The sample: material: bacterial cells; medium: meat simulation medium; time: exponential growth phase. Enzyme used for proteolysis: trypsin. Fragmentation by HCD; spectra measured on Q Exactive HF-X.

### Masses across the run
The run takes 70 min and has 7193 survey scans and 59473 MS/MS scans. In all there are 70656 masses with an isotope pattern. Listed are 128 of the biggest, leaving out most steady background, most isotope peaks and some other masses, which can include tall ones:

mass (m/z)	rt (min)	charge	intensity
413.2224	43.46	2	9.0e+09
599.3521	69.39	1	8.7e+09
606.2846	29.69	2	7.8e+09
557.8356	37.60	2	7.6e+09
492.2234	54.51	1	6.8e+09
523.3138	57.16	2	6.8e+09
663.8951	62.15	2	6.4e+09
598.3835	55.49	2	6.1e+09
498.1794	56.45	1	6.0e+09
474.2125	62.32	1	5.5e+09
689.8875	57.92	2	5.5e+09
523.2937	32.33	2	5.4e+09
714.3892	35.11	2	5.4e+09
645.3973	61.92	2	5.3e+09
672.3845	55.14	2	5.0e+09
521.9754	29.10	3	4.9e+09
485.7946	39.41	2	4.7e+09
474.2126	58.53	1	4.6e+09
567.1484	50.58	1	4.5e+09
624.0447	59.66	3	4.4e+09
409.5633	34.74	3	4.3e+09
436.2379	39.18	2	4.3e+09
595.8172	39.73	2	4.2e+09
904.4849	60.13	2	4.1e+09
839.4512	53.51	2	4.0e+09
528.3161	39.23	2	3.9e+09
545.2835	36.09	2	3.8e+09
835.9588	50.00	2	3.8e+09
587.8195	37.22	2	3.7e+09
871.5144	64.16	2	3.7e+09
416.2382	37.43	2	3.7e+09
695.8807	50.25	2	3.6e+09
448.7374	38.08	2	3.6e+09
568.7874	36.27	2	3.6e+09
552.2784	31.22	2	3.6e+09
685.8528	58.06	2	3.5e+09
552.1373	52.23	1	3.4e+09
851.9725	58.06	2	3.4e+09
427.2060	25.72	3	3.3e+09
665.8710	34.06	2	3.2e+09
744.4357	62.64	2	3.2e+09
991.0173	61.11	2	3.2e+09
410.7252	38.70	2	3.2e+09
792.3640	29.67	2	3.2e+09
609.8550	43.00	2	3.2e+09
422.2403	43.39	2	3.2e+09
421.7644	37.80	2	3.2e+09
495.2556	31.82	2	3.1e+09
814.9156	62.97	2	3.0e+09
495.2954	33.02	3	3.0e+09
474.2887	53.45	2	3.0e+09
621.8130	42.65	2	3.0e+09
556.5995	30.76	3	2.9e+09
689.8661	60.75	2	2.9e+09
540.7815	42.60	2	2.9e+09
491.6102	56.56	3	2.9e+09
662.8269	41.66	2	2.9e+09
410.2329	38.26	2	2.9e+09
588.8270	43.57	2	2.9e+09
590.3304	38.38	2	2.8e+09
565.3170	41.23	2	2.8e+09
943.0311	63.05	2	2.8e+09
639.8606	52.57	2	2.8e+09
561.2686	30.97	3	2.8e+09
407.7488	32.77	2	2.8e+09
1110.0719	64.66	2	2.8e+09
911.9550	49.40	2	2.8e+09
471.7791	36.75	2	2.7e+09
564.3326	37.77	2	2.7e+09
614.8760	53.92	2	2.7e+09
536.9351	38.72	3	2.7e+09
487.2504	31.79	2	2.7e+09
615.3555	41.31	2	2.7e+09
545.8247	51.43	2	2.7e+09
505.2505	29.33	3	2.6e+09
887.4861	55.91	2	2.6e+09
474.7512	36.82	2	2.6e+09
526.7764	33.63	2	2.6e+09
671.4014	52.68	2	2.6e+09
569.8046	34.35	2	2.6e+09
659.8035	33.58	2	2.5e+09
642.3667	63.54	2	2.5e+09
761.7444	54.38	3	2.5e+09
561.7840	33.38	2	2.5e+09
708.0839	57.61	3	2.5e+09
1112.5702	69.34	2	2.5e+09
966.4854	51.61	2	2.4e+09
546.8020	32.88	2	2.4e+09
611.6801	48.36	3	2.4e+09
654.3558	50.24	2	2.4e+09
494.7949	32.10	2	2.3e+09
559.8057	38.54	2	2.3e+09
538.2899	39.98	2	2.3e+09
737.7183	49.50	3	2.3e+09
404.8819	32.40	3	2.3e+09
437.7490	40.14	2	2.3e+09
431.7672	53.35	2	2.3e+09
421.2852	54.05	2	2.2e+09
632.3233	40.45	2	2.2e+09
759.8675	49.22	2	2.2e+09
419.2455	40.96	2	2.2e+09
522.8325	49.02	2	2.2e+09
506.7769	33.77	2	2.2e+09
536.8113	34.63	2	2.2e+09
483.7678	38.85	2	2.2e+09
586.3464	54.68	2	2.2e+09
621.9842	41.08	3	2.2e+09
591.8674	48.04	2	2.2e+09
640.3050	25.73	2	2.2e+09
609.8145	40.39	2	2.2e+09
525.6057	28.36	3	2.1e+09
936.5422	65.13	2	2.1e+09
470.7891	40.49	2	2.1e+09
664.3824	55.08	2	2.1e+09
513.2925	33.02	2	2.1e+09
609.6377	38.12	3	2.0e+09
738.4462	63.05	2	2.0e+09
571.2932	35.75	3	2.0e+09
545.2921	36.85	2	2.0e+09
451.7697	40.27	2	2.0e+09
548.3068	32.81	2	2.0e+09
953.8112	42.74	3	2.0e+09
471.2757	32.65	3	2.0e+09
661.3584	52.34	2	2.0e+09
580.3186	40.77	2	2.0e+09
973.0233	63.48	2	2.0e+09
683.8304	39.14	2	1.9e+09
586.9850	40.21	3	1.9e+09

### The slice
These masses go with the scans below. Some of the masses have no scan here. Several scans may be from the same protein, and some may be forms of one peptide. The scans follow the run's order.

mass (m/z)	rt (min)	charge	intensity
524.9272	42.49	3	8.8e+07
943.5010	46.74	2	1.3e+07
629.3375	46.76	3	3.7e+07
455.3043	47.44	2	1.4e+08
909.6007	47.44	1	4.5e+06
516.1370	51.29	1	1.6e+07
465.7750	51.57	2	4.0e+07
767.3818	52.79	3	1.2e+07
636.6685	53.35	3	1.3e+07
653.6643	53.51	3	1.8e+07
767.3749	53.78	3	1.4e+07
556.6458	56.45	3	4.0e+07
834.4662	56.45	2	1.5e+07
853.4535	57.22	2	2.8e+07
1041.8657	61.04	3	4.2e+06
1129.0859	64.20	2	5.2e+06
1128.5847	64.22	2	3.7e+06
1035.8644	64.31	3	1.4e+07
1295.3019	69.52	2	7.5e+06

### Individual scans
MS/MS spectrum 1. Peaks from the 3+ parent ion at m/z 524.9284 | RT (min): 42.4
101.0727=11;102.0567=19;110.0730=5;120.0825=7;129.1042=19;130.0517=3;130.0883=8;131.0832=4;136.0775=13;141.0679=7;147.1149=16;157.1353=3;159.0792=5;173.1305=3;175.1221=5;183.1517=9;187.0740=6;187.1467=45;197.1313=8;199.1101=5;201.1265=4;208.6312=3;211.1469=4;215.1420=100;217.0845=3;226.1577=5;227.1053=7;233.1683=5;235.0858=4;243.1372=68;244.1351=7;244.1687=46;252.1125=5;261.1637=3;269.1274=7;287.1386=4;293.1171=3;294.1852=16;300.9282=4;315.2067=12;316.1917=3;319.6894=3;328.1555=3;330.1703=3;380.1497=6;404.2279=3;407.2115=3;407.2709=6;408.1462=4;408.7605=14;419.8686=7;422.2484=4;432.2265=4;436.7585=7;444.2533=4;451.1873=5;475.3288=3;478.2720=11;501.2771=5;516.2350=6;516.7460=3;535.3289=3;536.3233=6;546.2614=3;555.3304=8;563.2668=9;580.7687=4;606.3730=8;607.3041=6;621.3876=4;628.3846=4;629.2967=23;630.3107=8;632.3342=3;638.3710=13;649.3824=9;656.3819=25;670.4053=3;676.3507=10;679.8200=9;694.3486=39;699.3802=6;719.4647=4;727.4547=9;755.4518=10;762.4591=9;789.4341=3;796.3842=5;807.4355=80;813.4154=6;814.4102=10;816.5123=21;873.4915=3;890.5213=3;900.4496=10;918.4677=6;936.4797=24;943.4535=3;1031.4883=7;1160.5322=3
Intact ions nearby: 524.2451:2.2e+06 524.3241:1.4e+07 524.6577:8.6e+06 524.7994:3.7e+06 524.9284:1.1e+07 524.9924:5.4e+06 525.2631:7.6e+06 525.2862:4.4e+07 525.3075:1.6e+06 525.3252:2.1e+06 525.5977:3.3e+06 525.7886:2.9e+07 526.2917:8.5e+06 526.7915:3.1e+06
Match: TLTPEMSHLMQER [near certain, 99%]
Protein: N-acetyldiaminopimelate deacetylase (CKN69_12905, A0A7Z8CWR7)
Assignments:
101.0727	immonium Q
102.0567	immonium E
110.0730	immonium H
175.1221	y1
187.1467	a2
197.1313	b2-H2O
215.1420	b2
287.1386	y2-NH3
316.1917	b3
328.1555	internal TPE
330.1703	y5-NH3^2+
407.2115	y6^2+
419.8686	y10^3+
432.2265	y3
563.2668	y4
580.7687	y9^2+
629.2967	y10^2+
676.3507	y5
679.8200	y11^2+
796.3842	y6-NH3
813.4154	y6
900.4496	y7
1031.4883	y8
1160.5322	y9
Likely co-fragmented peptide: LELSEYAPK, 2+, precursor 525.29. Ions: y1 147.1149, b2 243.1372, y2 244.1687, y3 315.2067, y4 478.2720, y6 694.3486, y7 807.4355, y8 936.4797

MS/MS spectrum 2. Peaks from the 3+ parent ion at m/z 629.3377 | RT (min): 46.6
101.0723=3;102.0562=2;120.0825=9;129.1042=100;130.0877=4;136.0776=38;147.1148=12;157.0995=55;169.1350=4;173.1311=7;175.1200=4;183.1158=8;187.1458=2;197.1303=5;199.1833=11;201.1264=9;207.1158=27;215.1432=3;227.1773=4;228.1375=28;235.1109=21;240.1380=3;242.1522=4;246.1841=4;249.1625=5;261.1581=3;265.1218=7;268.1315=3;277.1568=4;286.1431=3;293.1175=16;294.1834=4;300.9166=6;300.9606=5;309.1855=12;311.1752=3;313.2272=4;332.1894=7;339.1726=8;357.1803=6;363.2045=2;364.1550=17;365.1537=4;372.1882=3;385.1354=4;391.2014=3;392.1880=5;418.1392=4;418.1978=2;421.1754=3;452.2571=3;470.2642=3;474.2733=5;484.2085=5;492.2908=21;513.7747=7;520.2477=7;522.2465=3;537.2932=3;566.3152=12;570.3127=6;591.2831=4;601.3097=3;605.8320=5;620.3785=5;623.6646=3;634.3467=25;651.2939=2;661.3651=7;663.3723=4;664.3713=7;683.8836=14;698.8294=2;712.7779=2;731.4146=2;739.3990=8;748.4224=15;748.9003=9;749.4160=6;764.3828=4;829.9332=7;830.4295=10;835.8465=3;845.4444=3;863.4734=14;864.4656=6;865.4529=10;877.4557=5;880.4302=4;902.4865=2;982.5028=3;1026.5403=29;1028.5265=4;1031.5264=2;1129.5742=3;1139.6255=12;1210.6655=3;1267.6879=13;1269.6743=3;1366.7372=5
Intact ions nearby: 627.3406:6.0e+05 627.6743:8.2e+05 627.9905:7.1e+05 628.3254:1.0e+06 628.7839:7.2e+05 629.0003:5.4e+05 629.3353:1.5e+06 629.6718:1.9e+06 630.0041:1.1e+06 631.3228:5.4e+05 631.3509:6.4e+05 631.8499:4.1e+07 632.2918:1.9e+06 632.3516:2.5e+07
Match: GVAYEVGAIYDQKPTFK [near certain, 99%]
Protein: Phenylalanine--tRNA ligase beta subunit (pheT, A0A7Z8CXK6)
Assignments:
101.0723	immonium Q
102.0562	immonium E
120.0825	immonium F
129.1042	a2
130.0877	y1-NH3
136.0776	immonium Y
147.1148	y1
157.0995	b2
207.1158	internal AY-CO
228.1375	b3
235.1109	internal AY
242.1522	internal GAI
265.1218	internal YE-CO
268.1315	internal EVG-H2O
277.1568	y2-NH3
286.1431	internal EVG
293.1175	internal YE
294.1834	y2
357.1803	internal EVGA
364.1550	internal AYE
391.2014	b4
392.1880	internal YEV
474.2733	y4-H2O
492.2908	y4
513.7747	y8^2+
520.2477	b5
570.3127	y9^2+
601.3097	b6-H2O
605.8320	y10^2+
620.3785	y5
623.6646	prec-NH3^3+
634.3467	y11^2+
683.8836	y12^2+
731.4146	y6-NH3
739.3990	y13-H2O^2+
829.9332	y14^2+
830.4295	y14^2+ iso1
863.4734	y7
865.4529	y15^2+
1026.5403	y8
1139.6255	y9
1210.6655	y10
1267.6879	y11
1366.7372	y12

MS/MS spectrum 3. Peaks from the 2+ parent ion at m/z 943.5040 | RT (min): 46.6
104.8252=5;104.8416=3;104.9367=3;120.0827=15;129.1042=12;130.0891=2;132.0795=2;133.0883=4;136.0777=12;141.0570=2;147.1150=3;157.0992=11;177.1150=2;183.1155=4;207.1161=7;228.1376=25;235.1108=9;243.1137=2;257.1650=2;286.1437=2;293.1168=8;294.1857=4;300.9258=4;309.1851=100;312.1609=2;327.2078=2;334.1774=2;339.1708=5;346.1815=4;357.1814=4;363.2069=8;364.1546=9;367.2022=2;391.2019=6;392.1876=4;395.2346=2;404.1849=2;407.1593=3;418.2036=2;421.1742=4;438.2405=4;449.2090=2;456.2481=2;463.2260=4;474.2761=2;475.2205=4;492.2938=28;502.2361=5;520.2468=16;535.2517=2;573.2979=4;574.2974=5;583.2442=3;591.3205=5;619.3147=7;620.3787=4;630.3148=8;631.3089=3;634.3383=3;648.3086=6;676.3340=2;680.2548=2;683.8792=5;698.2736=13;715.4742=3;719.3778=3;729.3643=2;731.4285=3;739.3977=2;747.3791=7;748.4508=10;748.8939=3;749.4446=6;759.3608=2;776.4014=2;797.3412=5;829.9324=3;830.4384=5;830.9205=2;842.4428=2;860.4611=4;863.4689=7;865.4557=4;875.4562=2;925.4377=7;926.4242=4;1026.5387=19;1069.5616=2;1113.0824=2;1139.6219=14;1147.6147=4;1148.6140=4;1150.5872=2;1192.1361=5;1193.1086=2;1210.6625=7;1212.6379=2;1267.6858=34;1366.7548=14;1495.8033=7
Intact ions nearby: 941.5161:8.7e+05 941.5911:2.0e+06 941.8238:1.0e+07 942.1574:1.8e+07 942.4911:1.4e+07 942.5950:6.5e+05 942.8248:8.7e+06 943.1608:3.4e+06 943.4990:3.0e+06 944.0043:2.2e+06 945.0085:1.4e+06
Same neutral mass as scan 2, in a different charge state and at about the same time. Recurring here: scan 2's y9, y10, y11, y11^2+, y12, y12^2+, y14^2+ and y15^2+.
Match: GVAYEVGAIYDQKPTFK [near certain, 99%]
Protein: Phenylalanine--tRNA ligase beta subunit (pheT, A0A7Z8CXK6)
Assignments:
120.0827	immonium F
129.1042	a2
130.0891	y1-NH3
136.0777	immonium Y
147.1150	y1
157.0992	b2
207.1161	internal AY-CO
228.1376	b3
235.1108	internal AY
257.1650	internal QK
286.1437	internal EVG
293.1168	internal YE
294.1857	y2
327.2078	internal KPT
346.1815	internal PTF
357.1814	internal EVGA
363.2069	a4
364.1546	internal AYE
391.2019	b4
392.1876	internal YEV
395.2346	y3
407.1593	internal YDQ
449.2090	internal YEVG
463.2260	internal VAYE
474.2761	y4-H2O
492.2938	y4
502.2361	b5-H2O
520.2468	b5
591.3205	a6
619.3147	b6
620.3787	y5
634.3383	y11^2+
676.3340	b7
683.8792	y12^2+
719.3778	a8
729.3643	b8-H2O
739.3977	y13-H2O^2+
747.3791	b8
748.4508	y6
829.9324	y14^2+
830.4384	y14^2+ iso1
842.4428	b9-H2O
860.4611	b9
863.4689	y7
865.4557	y15^2+
1026.5387	y8
1139.6219	y9
1210.6625	y10
1267.6858	y11
1366.7548	y12
1495.8033	y13

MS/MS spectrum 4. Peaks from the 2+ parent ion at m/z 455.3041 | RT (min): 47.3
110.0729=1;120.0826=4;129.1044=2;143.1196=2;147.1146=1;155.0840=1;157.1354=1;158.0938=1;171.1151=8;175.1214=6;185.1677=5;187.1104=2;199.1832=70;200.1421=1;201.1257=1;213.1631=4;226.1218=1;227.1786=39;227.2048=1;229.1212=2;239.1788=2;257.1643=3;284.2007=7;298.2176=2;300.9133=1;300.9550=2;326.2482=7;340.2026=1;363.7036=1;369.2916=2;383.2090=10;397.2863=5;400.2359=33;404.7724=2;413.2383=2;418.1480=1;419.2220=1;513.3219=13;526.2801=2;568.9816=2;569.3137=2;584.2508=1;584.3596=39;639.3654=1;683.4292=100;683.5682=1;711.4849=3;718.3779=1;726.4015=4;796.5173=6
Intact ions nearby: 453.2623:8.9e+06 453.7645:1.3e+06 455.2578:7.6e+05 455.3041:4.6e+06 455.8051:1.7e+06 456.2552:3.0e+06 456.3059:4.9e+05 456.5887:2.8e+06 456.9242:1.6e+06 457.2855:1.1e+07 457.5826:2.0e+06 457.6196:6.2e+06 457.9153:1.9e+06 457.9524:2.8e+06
Match: IIVALPGAR [near certain, 99%]
Protein: Phenylalanine--tRNA ligase beta subunit (pheT, A0A7Z8CXK6)
Assignments:
143.1196	internal VA-CO
155.0840	internal PG
158.0938	y1-NH3
171.1151	internal VA
175.1214	y1
185.1677	internal IV-CO
199.1832	a2
213.1631	internal IV
226.1218	internal PGA
227.1786	b2
257.1643	y5^2+
284.2007	internal IVA
326.2482	b3
369.2916	a4
383.2090	y4-NH3
397.2863	b4
400.2359	y4
513.3219	y5
584.3596	y6
683.4292	y7
796.5173	y8

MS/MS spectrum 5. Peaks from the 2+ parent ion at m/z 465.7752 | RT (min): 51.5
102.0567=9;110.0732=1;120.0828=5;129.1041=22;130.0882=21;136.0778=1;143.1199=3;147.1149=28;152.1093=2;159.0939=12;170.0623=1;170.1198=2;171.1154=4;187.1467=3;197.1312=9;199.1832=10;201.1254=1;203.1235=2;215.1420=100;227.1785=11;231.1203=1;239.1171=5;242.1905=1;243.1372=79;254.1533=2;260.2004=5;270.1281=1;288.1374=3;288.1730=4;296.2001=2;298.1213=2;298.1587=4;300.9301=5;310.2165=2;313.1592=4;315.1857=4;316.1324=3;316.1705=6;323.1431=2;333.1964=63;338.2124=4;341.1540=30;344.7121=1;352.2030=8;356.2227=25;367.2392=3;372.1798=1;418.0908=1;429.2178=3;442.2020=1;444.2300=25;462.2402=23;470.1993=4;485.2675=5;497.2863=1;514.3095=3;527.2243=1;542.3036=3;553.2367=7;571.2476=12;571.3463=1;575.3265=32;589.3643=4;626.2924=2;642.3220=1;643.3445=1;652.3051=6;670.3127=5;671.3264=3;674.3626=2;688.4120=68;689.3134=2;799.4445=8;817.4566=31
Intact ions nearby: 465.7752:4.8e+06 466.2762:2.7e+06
Match: LEIIEWK [near certain, 99%]
Protein: N-acetyldiaminopimelate deacetylase (CKN69_12905, A0A7Z8CWR7)
Assignments:
102.0567	immonium E
129.1041	y1-H2O
130.0882	y1-NH3
147.1149	y1
159.0939	immonium W
199.1832	internal II-CO
215.1420	a2
227.1785	internal II
243.1372	b2
288.1374	internal EW-CO
298.1213	internal EW-H2O
315.1857	y2-H2O
316.1324	internal EW
316.1705	y2-NH3
333.1964	y2
338.2124	b3-H2O
344.7121	y5^2+
356.2227	b3
429.2178	internal IEW
444.2300	y3-H2O
462.2402	y3
485.2675	internal EIIE
542.3036	internal IIEW
575.3265	y4
688.4120	y5
799.4445	y6-H2O
817.4566	y6

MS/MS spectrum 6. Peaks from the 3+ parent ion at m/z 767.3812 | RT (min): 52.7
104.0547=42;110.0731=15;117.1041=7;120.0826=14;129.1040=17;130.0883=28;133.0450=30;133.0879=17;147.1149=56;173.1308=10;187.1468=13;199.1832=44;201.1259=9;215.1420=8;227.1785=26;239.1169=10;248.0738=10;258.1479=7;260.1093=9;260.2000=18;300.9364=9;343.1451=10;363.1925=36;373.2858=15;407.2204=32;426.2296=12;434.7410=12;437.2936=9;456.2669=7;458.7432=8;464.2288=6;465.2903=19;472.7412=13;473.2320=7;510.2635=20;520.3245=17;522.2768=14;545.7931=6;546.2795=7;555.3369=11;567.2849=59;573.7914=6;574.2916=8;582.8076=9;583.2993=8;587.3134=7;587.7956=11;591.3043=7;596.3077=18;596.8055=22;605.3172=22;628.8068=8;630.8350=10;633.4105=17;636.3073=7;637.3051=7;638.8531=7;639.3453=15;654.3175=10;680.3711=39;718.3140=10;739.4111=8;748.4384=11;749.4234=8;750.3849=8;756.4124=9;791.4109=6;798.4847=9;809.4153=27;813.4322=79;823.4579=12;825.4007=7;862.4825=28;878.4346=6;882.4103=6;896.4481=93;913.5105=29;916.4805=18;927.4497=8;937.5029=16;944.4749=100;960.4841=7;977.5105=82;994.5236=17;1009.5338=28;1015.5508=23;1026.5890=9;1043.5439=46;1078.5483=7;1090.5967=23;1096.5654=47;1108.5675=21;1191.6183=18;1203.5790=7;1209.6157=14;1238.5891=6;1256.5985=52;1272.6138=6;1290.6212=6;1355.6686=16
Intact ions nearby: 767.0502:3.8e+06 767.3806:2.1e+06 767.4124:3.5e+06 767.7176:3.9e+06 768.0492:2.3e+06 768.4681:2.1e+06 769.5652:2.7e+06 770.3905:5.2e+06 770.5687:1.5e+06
Match: IRGEVSNGMVC(+57.02)SLSELGFSEK with an M+1 precursor [near certain, 99%]
Protein: Phenylalanine--tRNA ligase beta subunit (pheT, A0A7Z8CXK6)
Assignments:
104.0547	immonium M
120.0826	immonium F
129.1040	y1-H2O
130.0883	y1-NH3
133.0450	immonium C(cam)
147.1149	y1
173.1308	internal SL-CO
201.1259	internal SL
248.0738	internal C(+57.02)S
258.1479	y2-H2O
260.1093	internal VC(+57.02)
363.1925	y3
407.2204	b8^2+
456.2669	b4
464.2288	b9-NH3^2+
472.7412	b9^2+
510.2635	y4
522.2768	b10^2+
555.3369	b5
567.2849	y5
628.8068	y11^2+
680.3711	y6
756.4124	b7
791.4109	y7-H2O
809.4153	y7
813.4322	b8
878.4346	y8-H2O
896.4481	y8
916.4805	a9
927.4497	b9-NH3
944.4749	b9
1009.5338	y9
1015.5508	a10
1043.5439	b10
1078.5483	y10-H2O
1096.5654	y10
1203.5790	b11
1238.5891	y11-H2O
1256.5985	y11
1290.6212	b12
1355.6686	y12

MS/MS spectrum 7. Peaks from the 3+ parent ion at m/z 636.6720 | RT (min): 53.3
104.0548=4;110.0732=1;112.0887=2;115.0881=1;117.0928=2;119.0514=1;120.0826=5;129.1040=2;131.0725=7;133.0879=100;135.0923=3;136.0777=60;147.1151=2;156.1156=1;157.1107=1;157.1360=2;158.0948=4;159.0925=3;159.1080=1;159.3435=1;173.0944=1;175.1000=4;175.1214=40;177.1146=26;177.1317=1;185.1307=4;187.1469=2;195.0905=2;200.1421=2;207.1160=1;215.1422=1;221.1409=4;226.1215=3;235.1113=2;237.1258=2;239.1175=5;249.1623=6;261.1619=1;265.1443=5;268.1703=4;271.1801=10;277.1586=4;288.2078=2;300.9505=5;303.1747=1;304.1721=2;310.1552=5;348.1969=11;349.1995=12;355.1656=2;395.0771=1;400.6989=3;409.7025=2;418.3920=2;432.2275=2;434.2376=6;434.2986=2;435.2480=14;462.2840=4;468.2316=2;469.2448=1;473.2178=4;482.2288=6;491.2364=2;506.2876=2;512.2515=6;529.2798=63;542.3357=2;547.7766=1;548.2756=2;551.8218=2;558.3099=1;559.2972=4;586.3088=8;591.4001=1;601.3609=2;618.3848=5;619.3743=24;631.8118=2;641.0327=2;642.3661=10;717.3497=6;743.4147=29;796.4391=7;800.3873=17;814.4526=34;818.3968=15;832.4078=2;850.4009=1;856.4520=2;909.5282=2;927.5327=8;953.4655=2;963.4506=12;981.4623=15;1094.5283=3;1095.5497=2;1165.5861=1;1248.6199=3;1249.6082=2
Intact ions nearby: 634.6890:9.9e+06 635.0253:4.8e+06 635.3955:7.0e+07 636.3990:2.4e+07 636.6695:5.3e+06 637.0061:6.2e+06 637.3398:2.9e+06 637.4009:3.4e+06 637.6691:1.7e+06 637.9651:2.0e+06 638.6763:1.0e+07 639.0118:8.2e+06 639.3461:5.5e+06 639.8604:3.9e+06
Match: THAYLMTYIATLPQER [near certain, 99%]
Protein: N-acetyldiaminopimelate deacetylase (CKN69_12905, A0A7Z8CWR7)
Assignments:
104.0548	immonium M
110.0732	immonium H
112.0887	immonium R-NH3
136.0777	immonium Y
157.1107	y1-H2O
157.1360	internal IA-CO
158.0948	y1-NH3
173.0944	internal AT
175.1214	y1
185.1307	internal IA
187.1469	internal TL-CO
207.1160	internal AY-CO
215.1422	internal TL
226.1215	internal PQ
235.1113	internal AY
239.1175	b2
249.1623	internal YL-CO
265.1443	y4^2+
277.1586	internal YL
310.1552	b3
348.1969	internal AYL
355.1656	internal PQE
400.6989	b7-H2O^2+
409.7025	b7^2+
432.2275	y3
473.2178	b4
482.2288	b8-H2O^2+
491.2364	b8^2+
512.2515	y4-NH3
529.2798	y4
547.7766	b9^2+
548.2756	b9^2+ iso1
558.3099	a5
586.3088	b5
642.3661	y5
717.3497	b6
743.4147	y6
796.4391	y7-H2O
800.3873	b7-H2O
814.4526	y7
818.3968	b7
909.5282	y8-H2O
927.5327	y8
953.4655	a8
963.4506	b8-H2O
981.4623	b8
1165.5861	b10
1248.6199	b11-H2O

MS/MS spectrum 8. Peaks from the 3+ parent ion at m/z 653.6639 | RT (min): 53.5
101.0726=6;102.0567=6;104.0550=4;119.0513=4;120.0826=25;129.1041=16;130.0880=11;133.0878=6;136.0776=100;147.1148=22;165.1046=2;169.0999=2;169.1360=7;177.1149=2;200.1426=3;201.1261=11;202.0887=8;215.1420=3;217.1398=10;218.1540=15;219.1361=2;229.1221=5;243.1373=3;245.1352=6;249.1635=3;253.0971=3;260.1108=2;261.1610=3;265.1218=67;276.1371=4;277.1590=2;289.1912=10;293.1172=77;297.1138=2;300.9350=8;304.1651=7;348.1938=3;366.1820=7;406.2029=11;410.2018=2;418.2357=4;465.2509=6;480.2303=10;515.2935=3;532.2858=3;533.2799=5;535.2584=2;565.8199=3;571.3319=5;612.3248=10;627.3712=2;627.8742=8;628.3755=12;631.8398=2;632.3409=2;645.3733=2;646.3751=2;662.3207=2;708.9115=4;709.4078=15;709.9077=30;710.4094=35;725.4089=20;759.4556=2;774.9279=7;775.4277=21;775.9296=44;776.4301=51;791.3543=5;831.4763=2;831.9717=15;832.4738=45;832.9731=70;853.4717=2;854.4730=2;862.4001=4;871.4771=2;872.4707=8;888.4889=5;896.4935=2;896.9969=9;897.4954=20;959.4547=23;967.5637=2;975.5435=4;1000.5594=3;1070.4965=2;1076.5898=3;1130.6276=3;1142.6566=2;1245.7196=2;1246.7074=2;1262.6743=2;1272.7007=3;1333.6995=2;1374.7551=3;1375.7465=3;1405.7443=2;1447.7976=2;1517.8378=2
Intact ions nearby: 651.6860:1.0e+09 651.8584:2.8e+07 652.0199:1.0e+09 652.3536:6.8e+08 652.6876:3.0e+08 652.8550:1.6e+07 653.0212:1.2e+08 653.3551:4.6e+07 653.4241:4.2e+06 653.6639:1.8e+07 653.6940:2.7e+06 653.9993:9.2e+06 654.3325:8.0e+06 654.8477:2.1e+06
Match: DHLVFLFQPAEENASGGK [very likely, 90%]
Protein: N-acetyldiaminopimelate deacetylase (CKN69_12905, A0A7Z8CWR7)
Assignments:
101.0726	immonium Q
102.0567	immonium E
120.0826	immonium F
129.1041	y1-H2O
130.0880	y1-NH3
147.1148	y1
253.0971	b2
261.1610	y3
348.1938	y4
366.1820	b3
465.2509	b4
480.2303	y10^2+
533.2799	y6
535.2584	y11-H2O^2+
612.3248	b5
662.3207	y7
725.4089	b6
791.3543	y8
854.4730	b7-H2O
862.4001	y9
872.4707	b7
959.4547	y10
1070.4965	y11-NH3

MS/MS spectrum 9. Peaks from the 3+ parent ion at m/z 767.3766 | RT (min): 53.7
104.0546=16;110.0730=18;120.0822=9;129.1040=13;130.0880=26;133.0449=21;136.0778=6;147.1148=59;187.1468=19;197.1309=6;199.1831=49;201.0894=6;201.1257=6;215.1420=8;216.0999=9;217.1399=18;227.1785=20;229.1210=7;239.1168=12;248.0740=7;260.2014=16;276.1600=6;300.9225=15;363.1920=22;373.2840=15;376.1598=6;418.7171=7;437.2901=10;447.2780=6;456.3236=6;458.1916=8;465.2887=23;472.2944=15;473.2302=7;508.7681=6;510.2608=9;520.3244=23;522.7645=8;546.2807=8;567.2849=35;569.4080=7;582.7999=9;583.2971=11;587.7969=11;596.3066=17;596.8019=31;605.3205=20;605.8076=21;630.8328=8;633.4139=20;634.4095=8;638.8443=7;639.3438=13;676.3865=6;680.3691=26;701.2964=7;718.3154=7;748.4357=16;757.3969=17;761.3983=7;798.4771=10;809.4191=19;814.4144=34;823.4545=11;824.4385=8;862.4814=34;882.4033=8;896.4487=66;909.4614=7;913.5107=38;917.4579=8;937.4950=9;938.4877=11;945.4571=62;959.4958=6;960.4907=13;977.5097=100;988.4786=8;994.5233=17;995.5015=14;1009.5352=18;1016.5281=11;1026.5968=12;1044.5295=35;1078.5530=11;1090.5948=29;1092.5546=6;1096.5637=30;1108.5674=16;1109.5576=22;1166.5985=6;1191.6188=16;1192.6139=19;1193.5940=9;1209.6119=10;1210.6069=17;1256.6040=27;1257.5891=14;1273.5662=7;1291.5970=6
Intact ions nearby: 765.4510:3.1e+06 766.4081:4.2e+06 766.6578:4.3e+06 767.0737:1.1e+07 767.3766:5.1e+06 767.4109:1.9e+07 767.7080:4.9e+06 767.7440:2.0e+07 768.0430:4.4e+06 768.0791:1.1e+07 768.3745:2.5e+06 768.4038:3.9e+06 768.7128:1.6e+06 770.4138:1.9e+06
Match: IRGEVSN(+0.98)GMVC(+57.02)SLSELGFSEK [very likely, 90%]
Protein: Phenylalanine--tRNA ligase beta subunit (pheT, A0A7Z8CXK6)
Assignments:
104.0546	immonium M
120.0822	immonium F
129.1040	y1-H2O
130.0880	y1-NH3
133.0449	immonium C(cam)
147.1148	y1
276.1600	y2
363.1920	y3
473.2302	b9^2+
510.2608	y4
522.7645	b10^2+
567.2849	y5
680.3691	y6
757.3969	b7
809.4191	y7
814.4144	b8
896.4487	y8
917.4579	a9
945.4571	b9
1009.5352	y9
1016.5281	a10
1044.5295	b10
1078.5530	y10-H2O
1096.5637	y10
1256.6040	y11
1273.5662	b12-H2O
1291.5970	b12

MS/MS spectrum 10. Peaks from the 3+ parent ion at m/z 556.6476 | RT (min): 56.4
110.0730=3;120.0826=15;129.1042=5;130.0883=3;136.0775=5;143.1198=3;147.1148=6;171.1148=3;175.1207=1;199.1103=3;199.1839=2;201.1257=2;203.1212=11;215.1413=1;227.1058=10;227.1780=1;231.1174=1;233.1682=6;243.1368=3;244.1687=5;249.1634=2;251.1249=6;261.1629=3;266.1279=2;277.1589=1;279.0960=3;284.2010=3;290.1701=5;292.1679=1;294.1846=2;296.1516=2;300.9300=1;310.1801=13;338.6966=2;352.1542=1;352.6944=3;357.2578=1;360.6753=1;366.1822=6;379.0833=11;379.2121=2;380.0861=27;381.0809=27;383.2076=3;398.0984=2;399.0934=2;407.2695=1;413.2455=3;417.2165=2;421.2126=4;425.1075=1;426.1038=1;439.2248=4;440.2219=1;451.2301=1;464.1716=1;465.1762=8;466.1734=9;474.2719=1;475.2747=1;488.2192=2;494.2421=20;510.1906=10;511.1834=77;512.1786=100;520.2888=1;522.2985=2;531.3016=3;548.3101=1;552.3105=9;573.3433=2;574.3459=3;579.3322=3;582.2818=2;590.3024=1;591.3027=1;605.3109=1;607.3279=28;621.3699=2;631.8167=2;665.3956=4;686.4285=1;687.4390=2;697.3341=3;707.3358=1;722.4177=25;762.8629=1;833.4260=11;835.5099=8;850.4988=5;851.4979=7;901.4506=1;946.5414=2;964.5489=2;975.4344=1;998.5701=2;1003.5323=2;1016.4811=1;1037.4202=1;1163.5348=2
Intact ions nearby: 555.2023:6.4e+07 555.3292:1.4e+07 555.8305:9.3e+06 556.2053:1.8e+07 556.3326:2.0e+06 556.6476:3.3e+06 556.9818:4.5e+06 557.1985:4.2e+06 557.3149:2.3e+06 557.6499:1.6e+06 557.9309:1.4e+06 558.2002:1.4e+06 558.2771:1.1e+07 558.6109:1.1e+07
Match: DLHQIPEIGLLEYK [near certain, 99%]
Protein: N-acetyldiaminopimelate deacetylase (CKN69_12905, A0A7Z8CWR7)
Assignments:
110.0730	immonium H
129.1042	y1-H2O
130.0883	y1-NH3
136.0775	immonium Y
147.1148	y1
201.1257	a2
284.2010	internal IGL
292.1679	y2-H2O
310.1801	y2
352.6944	b6^2+
366.1822	b3
379.2121	internal LHQ
413.2455	internal EIGL
417.2165	b7^2+
421.2126	y3-H2O
439.2248	y3
494.2421	b4
522.2985	y9-H2O^2+
531.3016	y9^2+
552.3105	y4
579.3322	y10-NH3^2+
590.3024	b5-NH3
607.3279	b5
665.3956	y5
722.4177	y6
833.4260	b7
835.5099	y7
946.5414	y8-H2O
964.5489	y8
1003.5323	b9

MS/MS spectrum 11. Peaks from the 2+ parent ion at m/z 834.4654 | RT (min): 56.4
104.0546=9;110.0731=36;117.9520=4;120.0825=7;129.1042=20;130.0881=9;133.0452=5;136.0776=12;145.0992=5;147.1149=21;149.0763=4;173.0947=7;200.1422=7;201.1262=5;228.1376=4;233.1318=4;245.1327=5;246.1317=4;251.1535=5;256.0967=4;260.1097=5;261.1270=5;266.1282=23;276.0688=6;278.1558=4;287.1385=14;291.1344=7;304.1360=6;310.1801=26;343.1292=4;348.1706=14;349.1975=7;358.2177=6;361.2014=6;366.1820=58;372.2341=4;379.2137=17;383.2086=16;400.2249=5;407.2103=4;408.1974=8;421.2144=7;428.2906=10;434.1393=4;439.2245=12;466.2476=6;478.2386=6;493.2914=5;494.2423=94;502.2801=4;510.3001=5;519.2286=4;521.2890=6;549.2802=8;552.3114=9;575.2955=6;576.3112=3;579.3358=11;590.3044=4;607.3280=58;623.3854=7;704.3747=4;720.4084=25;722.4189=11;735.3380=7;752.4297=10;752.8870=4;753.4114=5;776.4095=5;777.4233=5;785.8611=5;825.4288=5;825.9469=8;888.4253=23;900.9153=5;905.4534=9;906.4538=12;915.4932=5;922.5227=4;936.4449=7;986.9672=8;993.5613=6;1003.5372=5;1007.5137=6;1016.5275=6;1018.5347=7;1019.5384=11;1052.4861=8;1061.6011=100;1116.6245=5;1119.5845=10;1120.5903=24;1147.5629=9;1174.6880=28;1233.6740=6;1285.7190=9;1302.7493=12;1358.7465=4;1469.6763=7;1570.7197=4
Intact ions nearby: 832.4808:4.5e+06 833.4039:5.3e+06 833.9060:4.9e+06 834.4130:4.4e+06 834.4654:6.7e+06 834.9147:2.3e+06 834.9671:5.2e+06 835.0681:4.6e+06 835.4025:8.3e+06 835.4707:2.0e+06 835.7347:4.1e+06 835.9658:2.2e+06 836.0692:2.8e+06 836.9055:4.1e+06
The same neutral mass as scan 10, at another charge and at about the same time. Recurring here: scan 10's b4, b5, b9, y1, y2, y3, y4 and y6.
Match: DLHQIPEIGLLEYK [near certain, 99%]
Protein: N-acetyldiaminopimelate deacetylase (CKN69_12905, A0A7Z8CWR7)
Assignments:
110.0731	immonium H
129.1042	y1-H2O
130.0881	y1-NH3
136.0776	immonium Y
147.1149	y1
201.1262	a2
251.1535	internal LH
266.1282	internal HQ
310.1801	y2
348.1706	b3-H2O
366.1820	b3
379.2137	internal LHQ
421.2144	y3-H2O
439.2245	y3
466.2476	a4
494.2423	b4
510.3001	internal PEIGL
552.3114	y4
579.3358	y10-NH3^2+
590.3044	b5-NH3
607.3280	b5
623.3854	internal PEIGLL
720.4084	y12^2+
722.4189	y6
825.9469	prec-NH3^2+
1003.5372	b9
1061.6011	y9
1116.6245	b10
1174.6880	y10
1285.7190	y11-NH3
1302.7493	y11
1358.7465	b12
Likely co-fragmented peptide: ASDC(+57.02)LTLEQVAEAMK, 2+, precursor 833.41. Ions: y2 278.1558, y3 349.1975, b4 434.1393, y4 478.2386, y5 549.2802, y7 776.4095, y8 905.4534, y9 1018.5347, y10 1119.5845

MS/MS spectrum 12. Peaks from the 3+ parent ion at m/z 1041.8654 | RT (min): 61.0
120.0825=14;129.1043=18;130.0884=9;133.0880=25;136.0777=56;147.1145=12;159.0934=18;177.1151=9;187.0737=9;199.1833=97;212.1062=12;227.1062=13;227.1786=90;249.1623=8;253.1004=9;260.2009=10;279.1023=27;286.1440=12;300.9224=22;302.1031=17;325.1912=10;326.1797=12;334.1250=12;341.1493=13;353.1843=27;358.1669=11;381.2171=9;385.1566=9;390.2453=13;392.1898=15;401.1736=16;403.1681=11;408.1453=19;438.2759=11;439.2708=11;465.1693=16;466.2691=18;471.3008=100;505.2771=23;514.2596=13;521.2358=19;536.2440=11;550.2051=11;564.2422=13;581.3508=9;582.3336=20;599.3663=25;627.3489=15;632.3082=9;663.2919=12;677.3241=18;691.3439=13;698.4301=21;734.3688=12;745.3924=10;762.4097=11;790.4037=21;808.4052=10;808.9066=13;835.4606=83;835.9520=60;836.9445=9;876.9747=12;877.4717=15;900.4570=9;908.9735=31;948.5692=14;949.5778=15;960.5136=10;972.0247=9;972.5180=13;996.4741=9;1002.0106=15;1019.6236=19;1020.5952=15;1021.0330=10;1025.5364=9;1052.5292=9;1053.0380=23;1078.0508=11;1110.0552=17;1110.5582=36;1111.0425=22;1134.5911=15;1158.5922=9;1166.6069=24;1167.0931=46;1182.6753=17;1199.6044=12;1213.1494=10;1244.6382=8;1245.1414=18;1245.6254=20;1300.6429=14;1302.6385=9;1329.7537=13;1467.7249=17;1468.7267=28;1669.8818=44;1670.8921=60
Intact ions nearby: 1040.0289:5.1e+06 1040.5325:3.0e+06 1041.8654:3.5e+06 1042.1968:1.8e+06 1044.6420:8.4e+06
Match: LLYDEGVLDTWM(+15.99)PNEFYALHVQPNLK with an M+2 precursor [very likely, 95%]
Protein: N-acetyldiaminopimelate deacetylase (CKN69_12905, A0A7Z8CWR7)
Assignments:
120.0825	immonium F
129.1043	y1-H2O
130.0884	y1-NH3
136.0777	immonium Y
147.1145	y1
159.0934	immonium W
199.1833	a2
227.1786	b2
260.2009	y2
286.1440	internal EGV
302.1031	internal DEG
325.1912	internal VQP
341.1493	internal PNE
385.1566	internal DTW-H2O
390.2453	b3
392.1898	internal LYD
401.1736	internal DEGV
403.1681	internal DTW
408.1453	internal YDE
465.1693	internal YDEG
466.2691	y8-NH3^2+
471.3008	y4
505.2771	b4
521.2358	internal LYDE
550.2051	internal DTWM(+15.99)
582.3336	y5-NH3
599.3663	y5
691.3439	b6
698.4301	y6
762.4097	a7
790.4037	b7
835.4606	y14^2+
876.9747	y15-CH4SO^2+
877.4717	y15-CH4SO^2+ iso1
900.4570	y15-NH3^2+
908.9735	y15^2+
948.5692	y8
949.5778	y8 iso1
1002.0106	y16^2+
1019.6236	y9
1052.5292	y17^2+
1053.0380	y17^2+ iso1
1078.0508	y18-CH4SO^2+
1110.0552	y18^2+
1110.5582	y18^2+ iso1
1134.5911	y19-CH4SO^2+
1166.6069	y19^2+
1182.6753	y10
1244.6382	y21^2+
1245.1414	y21^2+ iso1
1300.6429	y22-NH3^2+
1329.7537	y11
1669.8818	y14
1670.8921	y14 iso1

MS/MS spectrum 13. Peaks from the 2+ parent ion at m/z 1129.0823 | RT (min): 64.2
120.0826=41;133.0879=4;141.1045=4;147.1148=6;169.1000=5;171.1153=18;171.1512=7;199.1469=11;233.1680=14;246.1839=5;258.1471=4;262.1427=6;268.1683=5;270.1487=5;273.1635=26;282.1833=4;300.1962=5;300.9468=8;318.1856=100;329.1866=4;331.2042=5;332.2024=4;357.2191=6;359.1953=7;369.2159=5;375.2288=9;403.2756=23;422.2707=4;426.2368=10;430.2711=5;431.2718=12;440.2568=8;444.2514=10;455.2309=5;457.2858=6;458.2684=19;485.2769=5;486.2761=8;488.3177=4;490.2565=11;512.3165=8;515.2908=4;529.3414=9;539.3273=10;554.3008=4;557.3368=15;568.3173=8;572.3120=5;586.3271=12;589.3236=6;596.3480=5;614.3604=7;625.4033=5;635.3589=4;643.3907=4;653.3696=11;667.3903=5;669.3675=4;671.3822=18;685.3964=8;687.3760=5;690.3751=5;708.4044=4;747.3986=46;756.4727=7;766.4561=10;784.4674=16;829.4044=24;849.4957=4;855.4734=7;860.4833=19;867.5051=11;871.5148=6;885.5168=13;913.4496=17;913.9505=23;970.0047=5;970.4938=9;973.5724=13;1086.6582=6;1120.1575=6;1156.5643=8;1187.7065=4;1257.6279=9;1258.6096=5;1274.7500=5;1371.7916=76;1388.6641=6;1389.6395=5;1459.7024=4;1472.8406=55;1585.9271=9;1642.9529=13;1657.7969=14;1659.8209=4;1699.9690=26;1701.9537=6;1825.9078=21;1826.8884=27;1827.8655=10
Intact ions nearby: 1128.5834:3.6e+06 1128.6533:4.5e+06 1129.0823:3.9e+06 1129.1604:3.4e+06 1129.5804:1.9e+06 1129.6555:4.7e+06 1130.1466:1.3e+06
Match: VAFIPAPTAMTGEDFGYLLDK with an M+1 precursor [near certain, 99%]
Protein: N-acetyldiaminopimelate deacetylase (CKN69_12905, A0A7Z8CWR7)
Assignments:
120.0826	immonium F
147.1148	y1
171.1153	b2
262.1427	y2
270.1487	internal APT
282.1833	internal IPA
318.1856	b3
332.2024	internal AFI
357.2191	y3-H2O
375.2288	y3
403.2756	a4
431.2718	b4
488.3177	y4
708.4044	y6
829.4044	y15^2+
855.4734	y7
913.4496	y17^2+
913.9505	y17^2+ iso1
970.4938	y8
1156.5643	y10
1257.6279	y11
1388.6641	y12
1459.7024	y13
1657.7969	y15
1825.9078	y17

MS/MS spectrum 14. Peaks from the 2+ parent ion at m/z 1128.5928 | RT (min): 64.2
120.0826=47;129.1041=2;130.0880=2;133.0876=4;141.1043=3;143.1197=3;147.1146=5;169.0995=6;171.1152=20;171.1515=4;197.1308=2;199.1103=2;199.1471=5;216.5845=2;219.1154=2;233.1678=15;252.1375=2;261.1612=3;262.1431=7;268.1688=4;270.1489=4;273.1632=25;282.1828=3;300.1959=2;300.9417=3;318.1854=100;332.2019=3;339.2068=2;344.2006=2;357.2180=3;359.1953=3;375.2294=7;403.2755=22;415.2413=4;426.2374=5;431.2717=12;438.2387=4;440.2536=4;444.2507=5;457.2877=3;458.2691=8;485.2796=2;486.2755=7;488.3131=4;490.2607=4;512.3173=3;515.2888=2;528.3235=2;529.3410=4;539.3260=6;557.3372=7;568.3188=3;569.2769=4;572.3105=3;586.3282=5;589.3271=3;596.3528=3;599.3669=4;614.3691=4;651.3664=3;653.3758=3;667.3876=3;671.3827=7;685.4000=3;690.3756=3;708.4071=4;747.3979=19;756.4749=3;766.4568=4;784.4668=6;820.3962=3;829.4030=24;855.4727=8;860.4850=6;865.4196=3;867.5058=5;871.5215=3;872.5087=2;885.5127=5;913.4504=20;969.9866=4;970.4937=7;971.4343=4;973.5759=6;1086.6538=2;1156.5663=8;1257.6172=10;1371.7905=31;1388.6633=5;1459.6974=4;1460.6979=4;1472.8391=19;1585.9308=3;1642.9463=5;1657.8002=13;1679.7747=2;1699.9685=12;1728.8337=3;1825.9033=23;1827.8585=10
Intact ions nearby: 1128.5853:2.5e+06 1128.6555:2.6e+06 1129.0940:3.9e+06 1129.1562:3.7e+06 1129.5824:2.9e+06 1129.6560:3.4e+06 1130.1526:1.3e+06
Match: VAFIPAPTAMTGEDFGYLLDK [very likely, 90%]
Protein: N-acetyldiaminopimelate deacetylase (CKN69_12905, A0A7Z8CWR7)
Assignments:
120.0826	immonium F
129.1041	y1-H2O
130.0880	y1-NH3
141.1043	internal PA-CO
143.1197	a2
147.1146	y1
169.0995	internal PA
171.1152	b2
199.1103	internal PT
219.1154	internal AF
233.1678	internal FI-CO
252.1375	internal APT-H2O
261.1612	internal FI
262.1431	y2
270.1489	internal APT
282.1828	internal IPA
318.1854	b3
332.2019	internal AFI
357.2180	y3-H2O
375.2294	y3
403.2755	a4
431.2717	b4
438.2387	internal PAPTA
488.3131	y4
528.3235	b5
599.3669	b6
708.4071	y6
820.3962	y15-H2O^2+
829.4030	y15^2+
855.4727	y7
913.4504	y17^2+
969.9866	y18^2+
970.4937	y8
1156.5663	y10
1257.6172	y11
1388.6633	y12
1459.6974	y13
1460.6979	y13 iso1
1657.8002	y15
1728.8337	y16
1825.9033	y17

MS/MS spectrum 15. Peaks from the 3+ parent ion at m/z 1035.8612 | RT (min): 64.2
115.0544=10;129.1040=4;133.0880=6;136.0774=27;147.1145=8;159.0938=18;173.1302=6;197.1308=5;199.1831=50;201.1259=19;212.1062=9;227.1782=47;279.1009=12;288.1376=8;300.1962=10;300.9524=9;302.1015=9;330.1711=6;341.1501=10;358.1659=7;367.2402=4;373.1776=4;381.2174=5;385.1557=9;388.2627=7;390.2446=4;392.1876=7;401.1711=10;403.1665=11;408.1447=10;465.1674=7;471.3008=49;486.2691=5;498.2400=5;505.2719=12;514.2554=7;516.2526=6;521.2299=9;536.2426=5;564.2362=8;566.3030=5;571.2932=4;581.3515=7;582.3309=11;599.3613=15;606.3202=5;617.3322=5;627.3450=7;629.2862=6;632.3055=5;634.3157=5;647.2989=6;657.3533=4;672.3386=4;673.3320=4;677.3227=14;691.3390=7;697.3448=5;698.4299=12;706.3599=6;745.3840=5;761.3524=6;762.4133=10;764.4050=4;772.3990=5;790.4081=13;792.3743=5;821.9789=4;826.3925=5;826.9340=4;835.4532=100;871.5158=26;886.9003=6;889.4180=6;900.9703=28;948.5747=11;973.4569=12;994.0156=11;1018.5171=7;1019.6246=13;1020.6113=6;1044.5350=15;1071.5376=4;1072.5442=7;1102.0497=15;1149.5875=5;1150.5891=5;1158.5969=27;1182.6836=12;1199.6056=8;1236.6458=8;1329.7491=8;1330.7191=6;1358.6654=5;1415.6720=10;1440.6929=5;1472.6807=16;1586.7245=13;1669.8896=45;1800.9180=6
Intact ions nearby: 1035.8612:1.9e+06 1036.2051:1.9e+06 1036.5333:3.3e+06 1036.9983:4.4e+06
Match: LLYDEGVLDTWMPNEFYALHVQPNLK [near certain, 99%]
Protein: N-acetyldiaminopimelate deacetylase (CKN69_12905, A0A7Z8CWR7)
Assignments:
129.1040	y1-H2O
136.0774	immonium Y
147.1145	y1
159.0938	immonium W
199.1831	a2
212.1062	internal PN
227.1782	b2
279.1009	internal YD
288.1376	internal TW
302.1015	internal DEG
330.1711	internal LDT
341.1501	internal PNE
385.1557	internal DTW-H2O
390.2446	b3
392.1876	internal LYD
401.1711	internal DEGV
403.1665	internal DTW
408.1447	internal YDE
465.1674	internal YDEG
471.3008	y4
505.2719	b4
516.2526	internal LDTW
521.2299	internal LYDE
582.3309	y5-NH3
599.3613	y5
606.3202	a5
634.3157	b5
673.3320	b6-H2O
691.3390	b6
698.4299	y6
762.4133	a7
772.3990	b7-H2O
790.4081	b7
826.9340	y14-NH3^2+
835.4532	y14^2+
900.9703	y15^2+
948.5747	y8
994.0156	y16^2+
1018.5171	b9
1044.5350	y17^2+
1102.0497	y18^2+
1149.5875	y19-H2O^2+
1158.5969	y19^2+
1182.6836	y10
1199.6056	y20-NH3^2+
1236.6458	y21^2+
1329.7491	y11
1358.6654	y23^2+
1669.8896	y14
1800.9180	y15

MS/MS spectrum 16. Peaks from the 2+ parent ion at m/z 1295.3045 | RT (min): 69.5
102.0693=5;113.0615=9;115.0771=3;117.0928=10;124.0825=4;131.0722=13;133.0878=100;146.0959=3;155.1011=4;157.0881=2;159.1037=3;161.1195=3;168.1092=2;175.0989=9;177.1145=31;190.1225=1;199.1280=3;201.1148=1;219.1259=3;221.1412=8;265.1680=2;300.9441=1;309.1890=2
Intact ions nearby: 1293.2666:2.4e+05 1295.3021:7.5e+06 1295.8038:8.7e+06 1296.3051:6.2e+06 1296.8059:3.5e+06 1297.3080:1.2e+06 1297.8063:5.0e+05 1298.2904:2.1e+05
Match: no confident match

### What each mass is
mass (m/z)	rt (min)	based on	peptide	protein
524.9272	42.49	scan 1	TLTPEMSHLMQER	N-acetyldiaminopimelate deacetylase (A0A7Z8CWR7)
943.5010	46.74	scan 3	GVAYEVGAIYDQKPTFK	pheT
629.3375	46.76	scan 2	GVAYEVGAIYDQKPTFK	pheT
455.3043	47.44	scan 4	IIVALPGAR	pheT
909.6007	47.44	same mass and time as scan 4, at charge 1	IIVALPGAR	pheT
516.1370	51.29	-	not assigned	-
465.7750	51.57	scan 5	LEIIEWK	N-acetyldiaminopimelate deacetylase (A0A7Z8CWR7)
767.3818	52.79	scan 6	IRGEVSNGMVC(+57.02)SLSELGFSEK with an M+1 precursor	pheT
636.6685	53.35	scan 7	THAYLMTYIATLPQER	N-acetyldiaminopimelate deacetylase (A0A7Z8CWR7)
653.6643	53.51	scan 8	DHLVFLFQPAEENASGGK	N-acetyldiaminopimelate deacetylase (A0A7Z8CWR7)
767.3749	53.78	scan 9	IRGEVSN(+0.98)GMVC(+57.02)SLSELGFSEK	pheT
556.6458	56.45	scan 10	DLHQIPEIGLLEYK	N-acetyldiaminopimelate deacetylase (A0A7Z8CWR7)
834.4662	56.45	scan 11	DLHQIPEIGLLEYK	N-acetyldiaminopimelate deacetylase (A0A7Z8CWR7)
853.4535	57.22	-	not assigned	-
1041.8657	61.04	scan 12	LLYDEGVLDTWM(+15.99)PNEFYALHVQPNLK with an M+2 precursor	N-acetyldiaminopimelate deacetylase (A0A7Z8CWR7)
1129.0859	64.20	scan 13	VAFIPAPTAMTGEDFGYLLDK with an M+1 precursor	N-acetyldiaminopimelate deacetylase (A0A7Z8CWR7)
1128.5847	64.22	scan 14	VAFIPAPTAMTGEDFGYLLDK	N-acetyldiaminopimelate deacetylase (A0A7Z8CWR7)
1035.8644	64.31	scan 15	LLYDEGVLDTWMPNEFYALHVQPNLK	N-acetyldiaminopimelate deacetylase (A0A7Z8CWR7)
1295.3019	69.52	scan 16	not assigned	-

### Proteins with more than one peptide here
- Scans 1, 5, 7, 8, 10, 11, 12, 13, 14 and 15: 7 peptides of N-acetyldiaminopimelate deacetylase (CKN69_12905, A0A7Z8CWR7). These scans cover residues 14-50, 119-162, 253-265 and 313-333 of its 377 residues.
- Scans 2, 3, 4, 6 and 9: 3 peptides of Phenylalanine--tRNA ligase beta subunit (pheT, A0A7Z8CXK6). These scans cover residues 94-102, 114-134 and 184-200 of its 808 residues.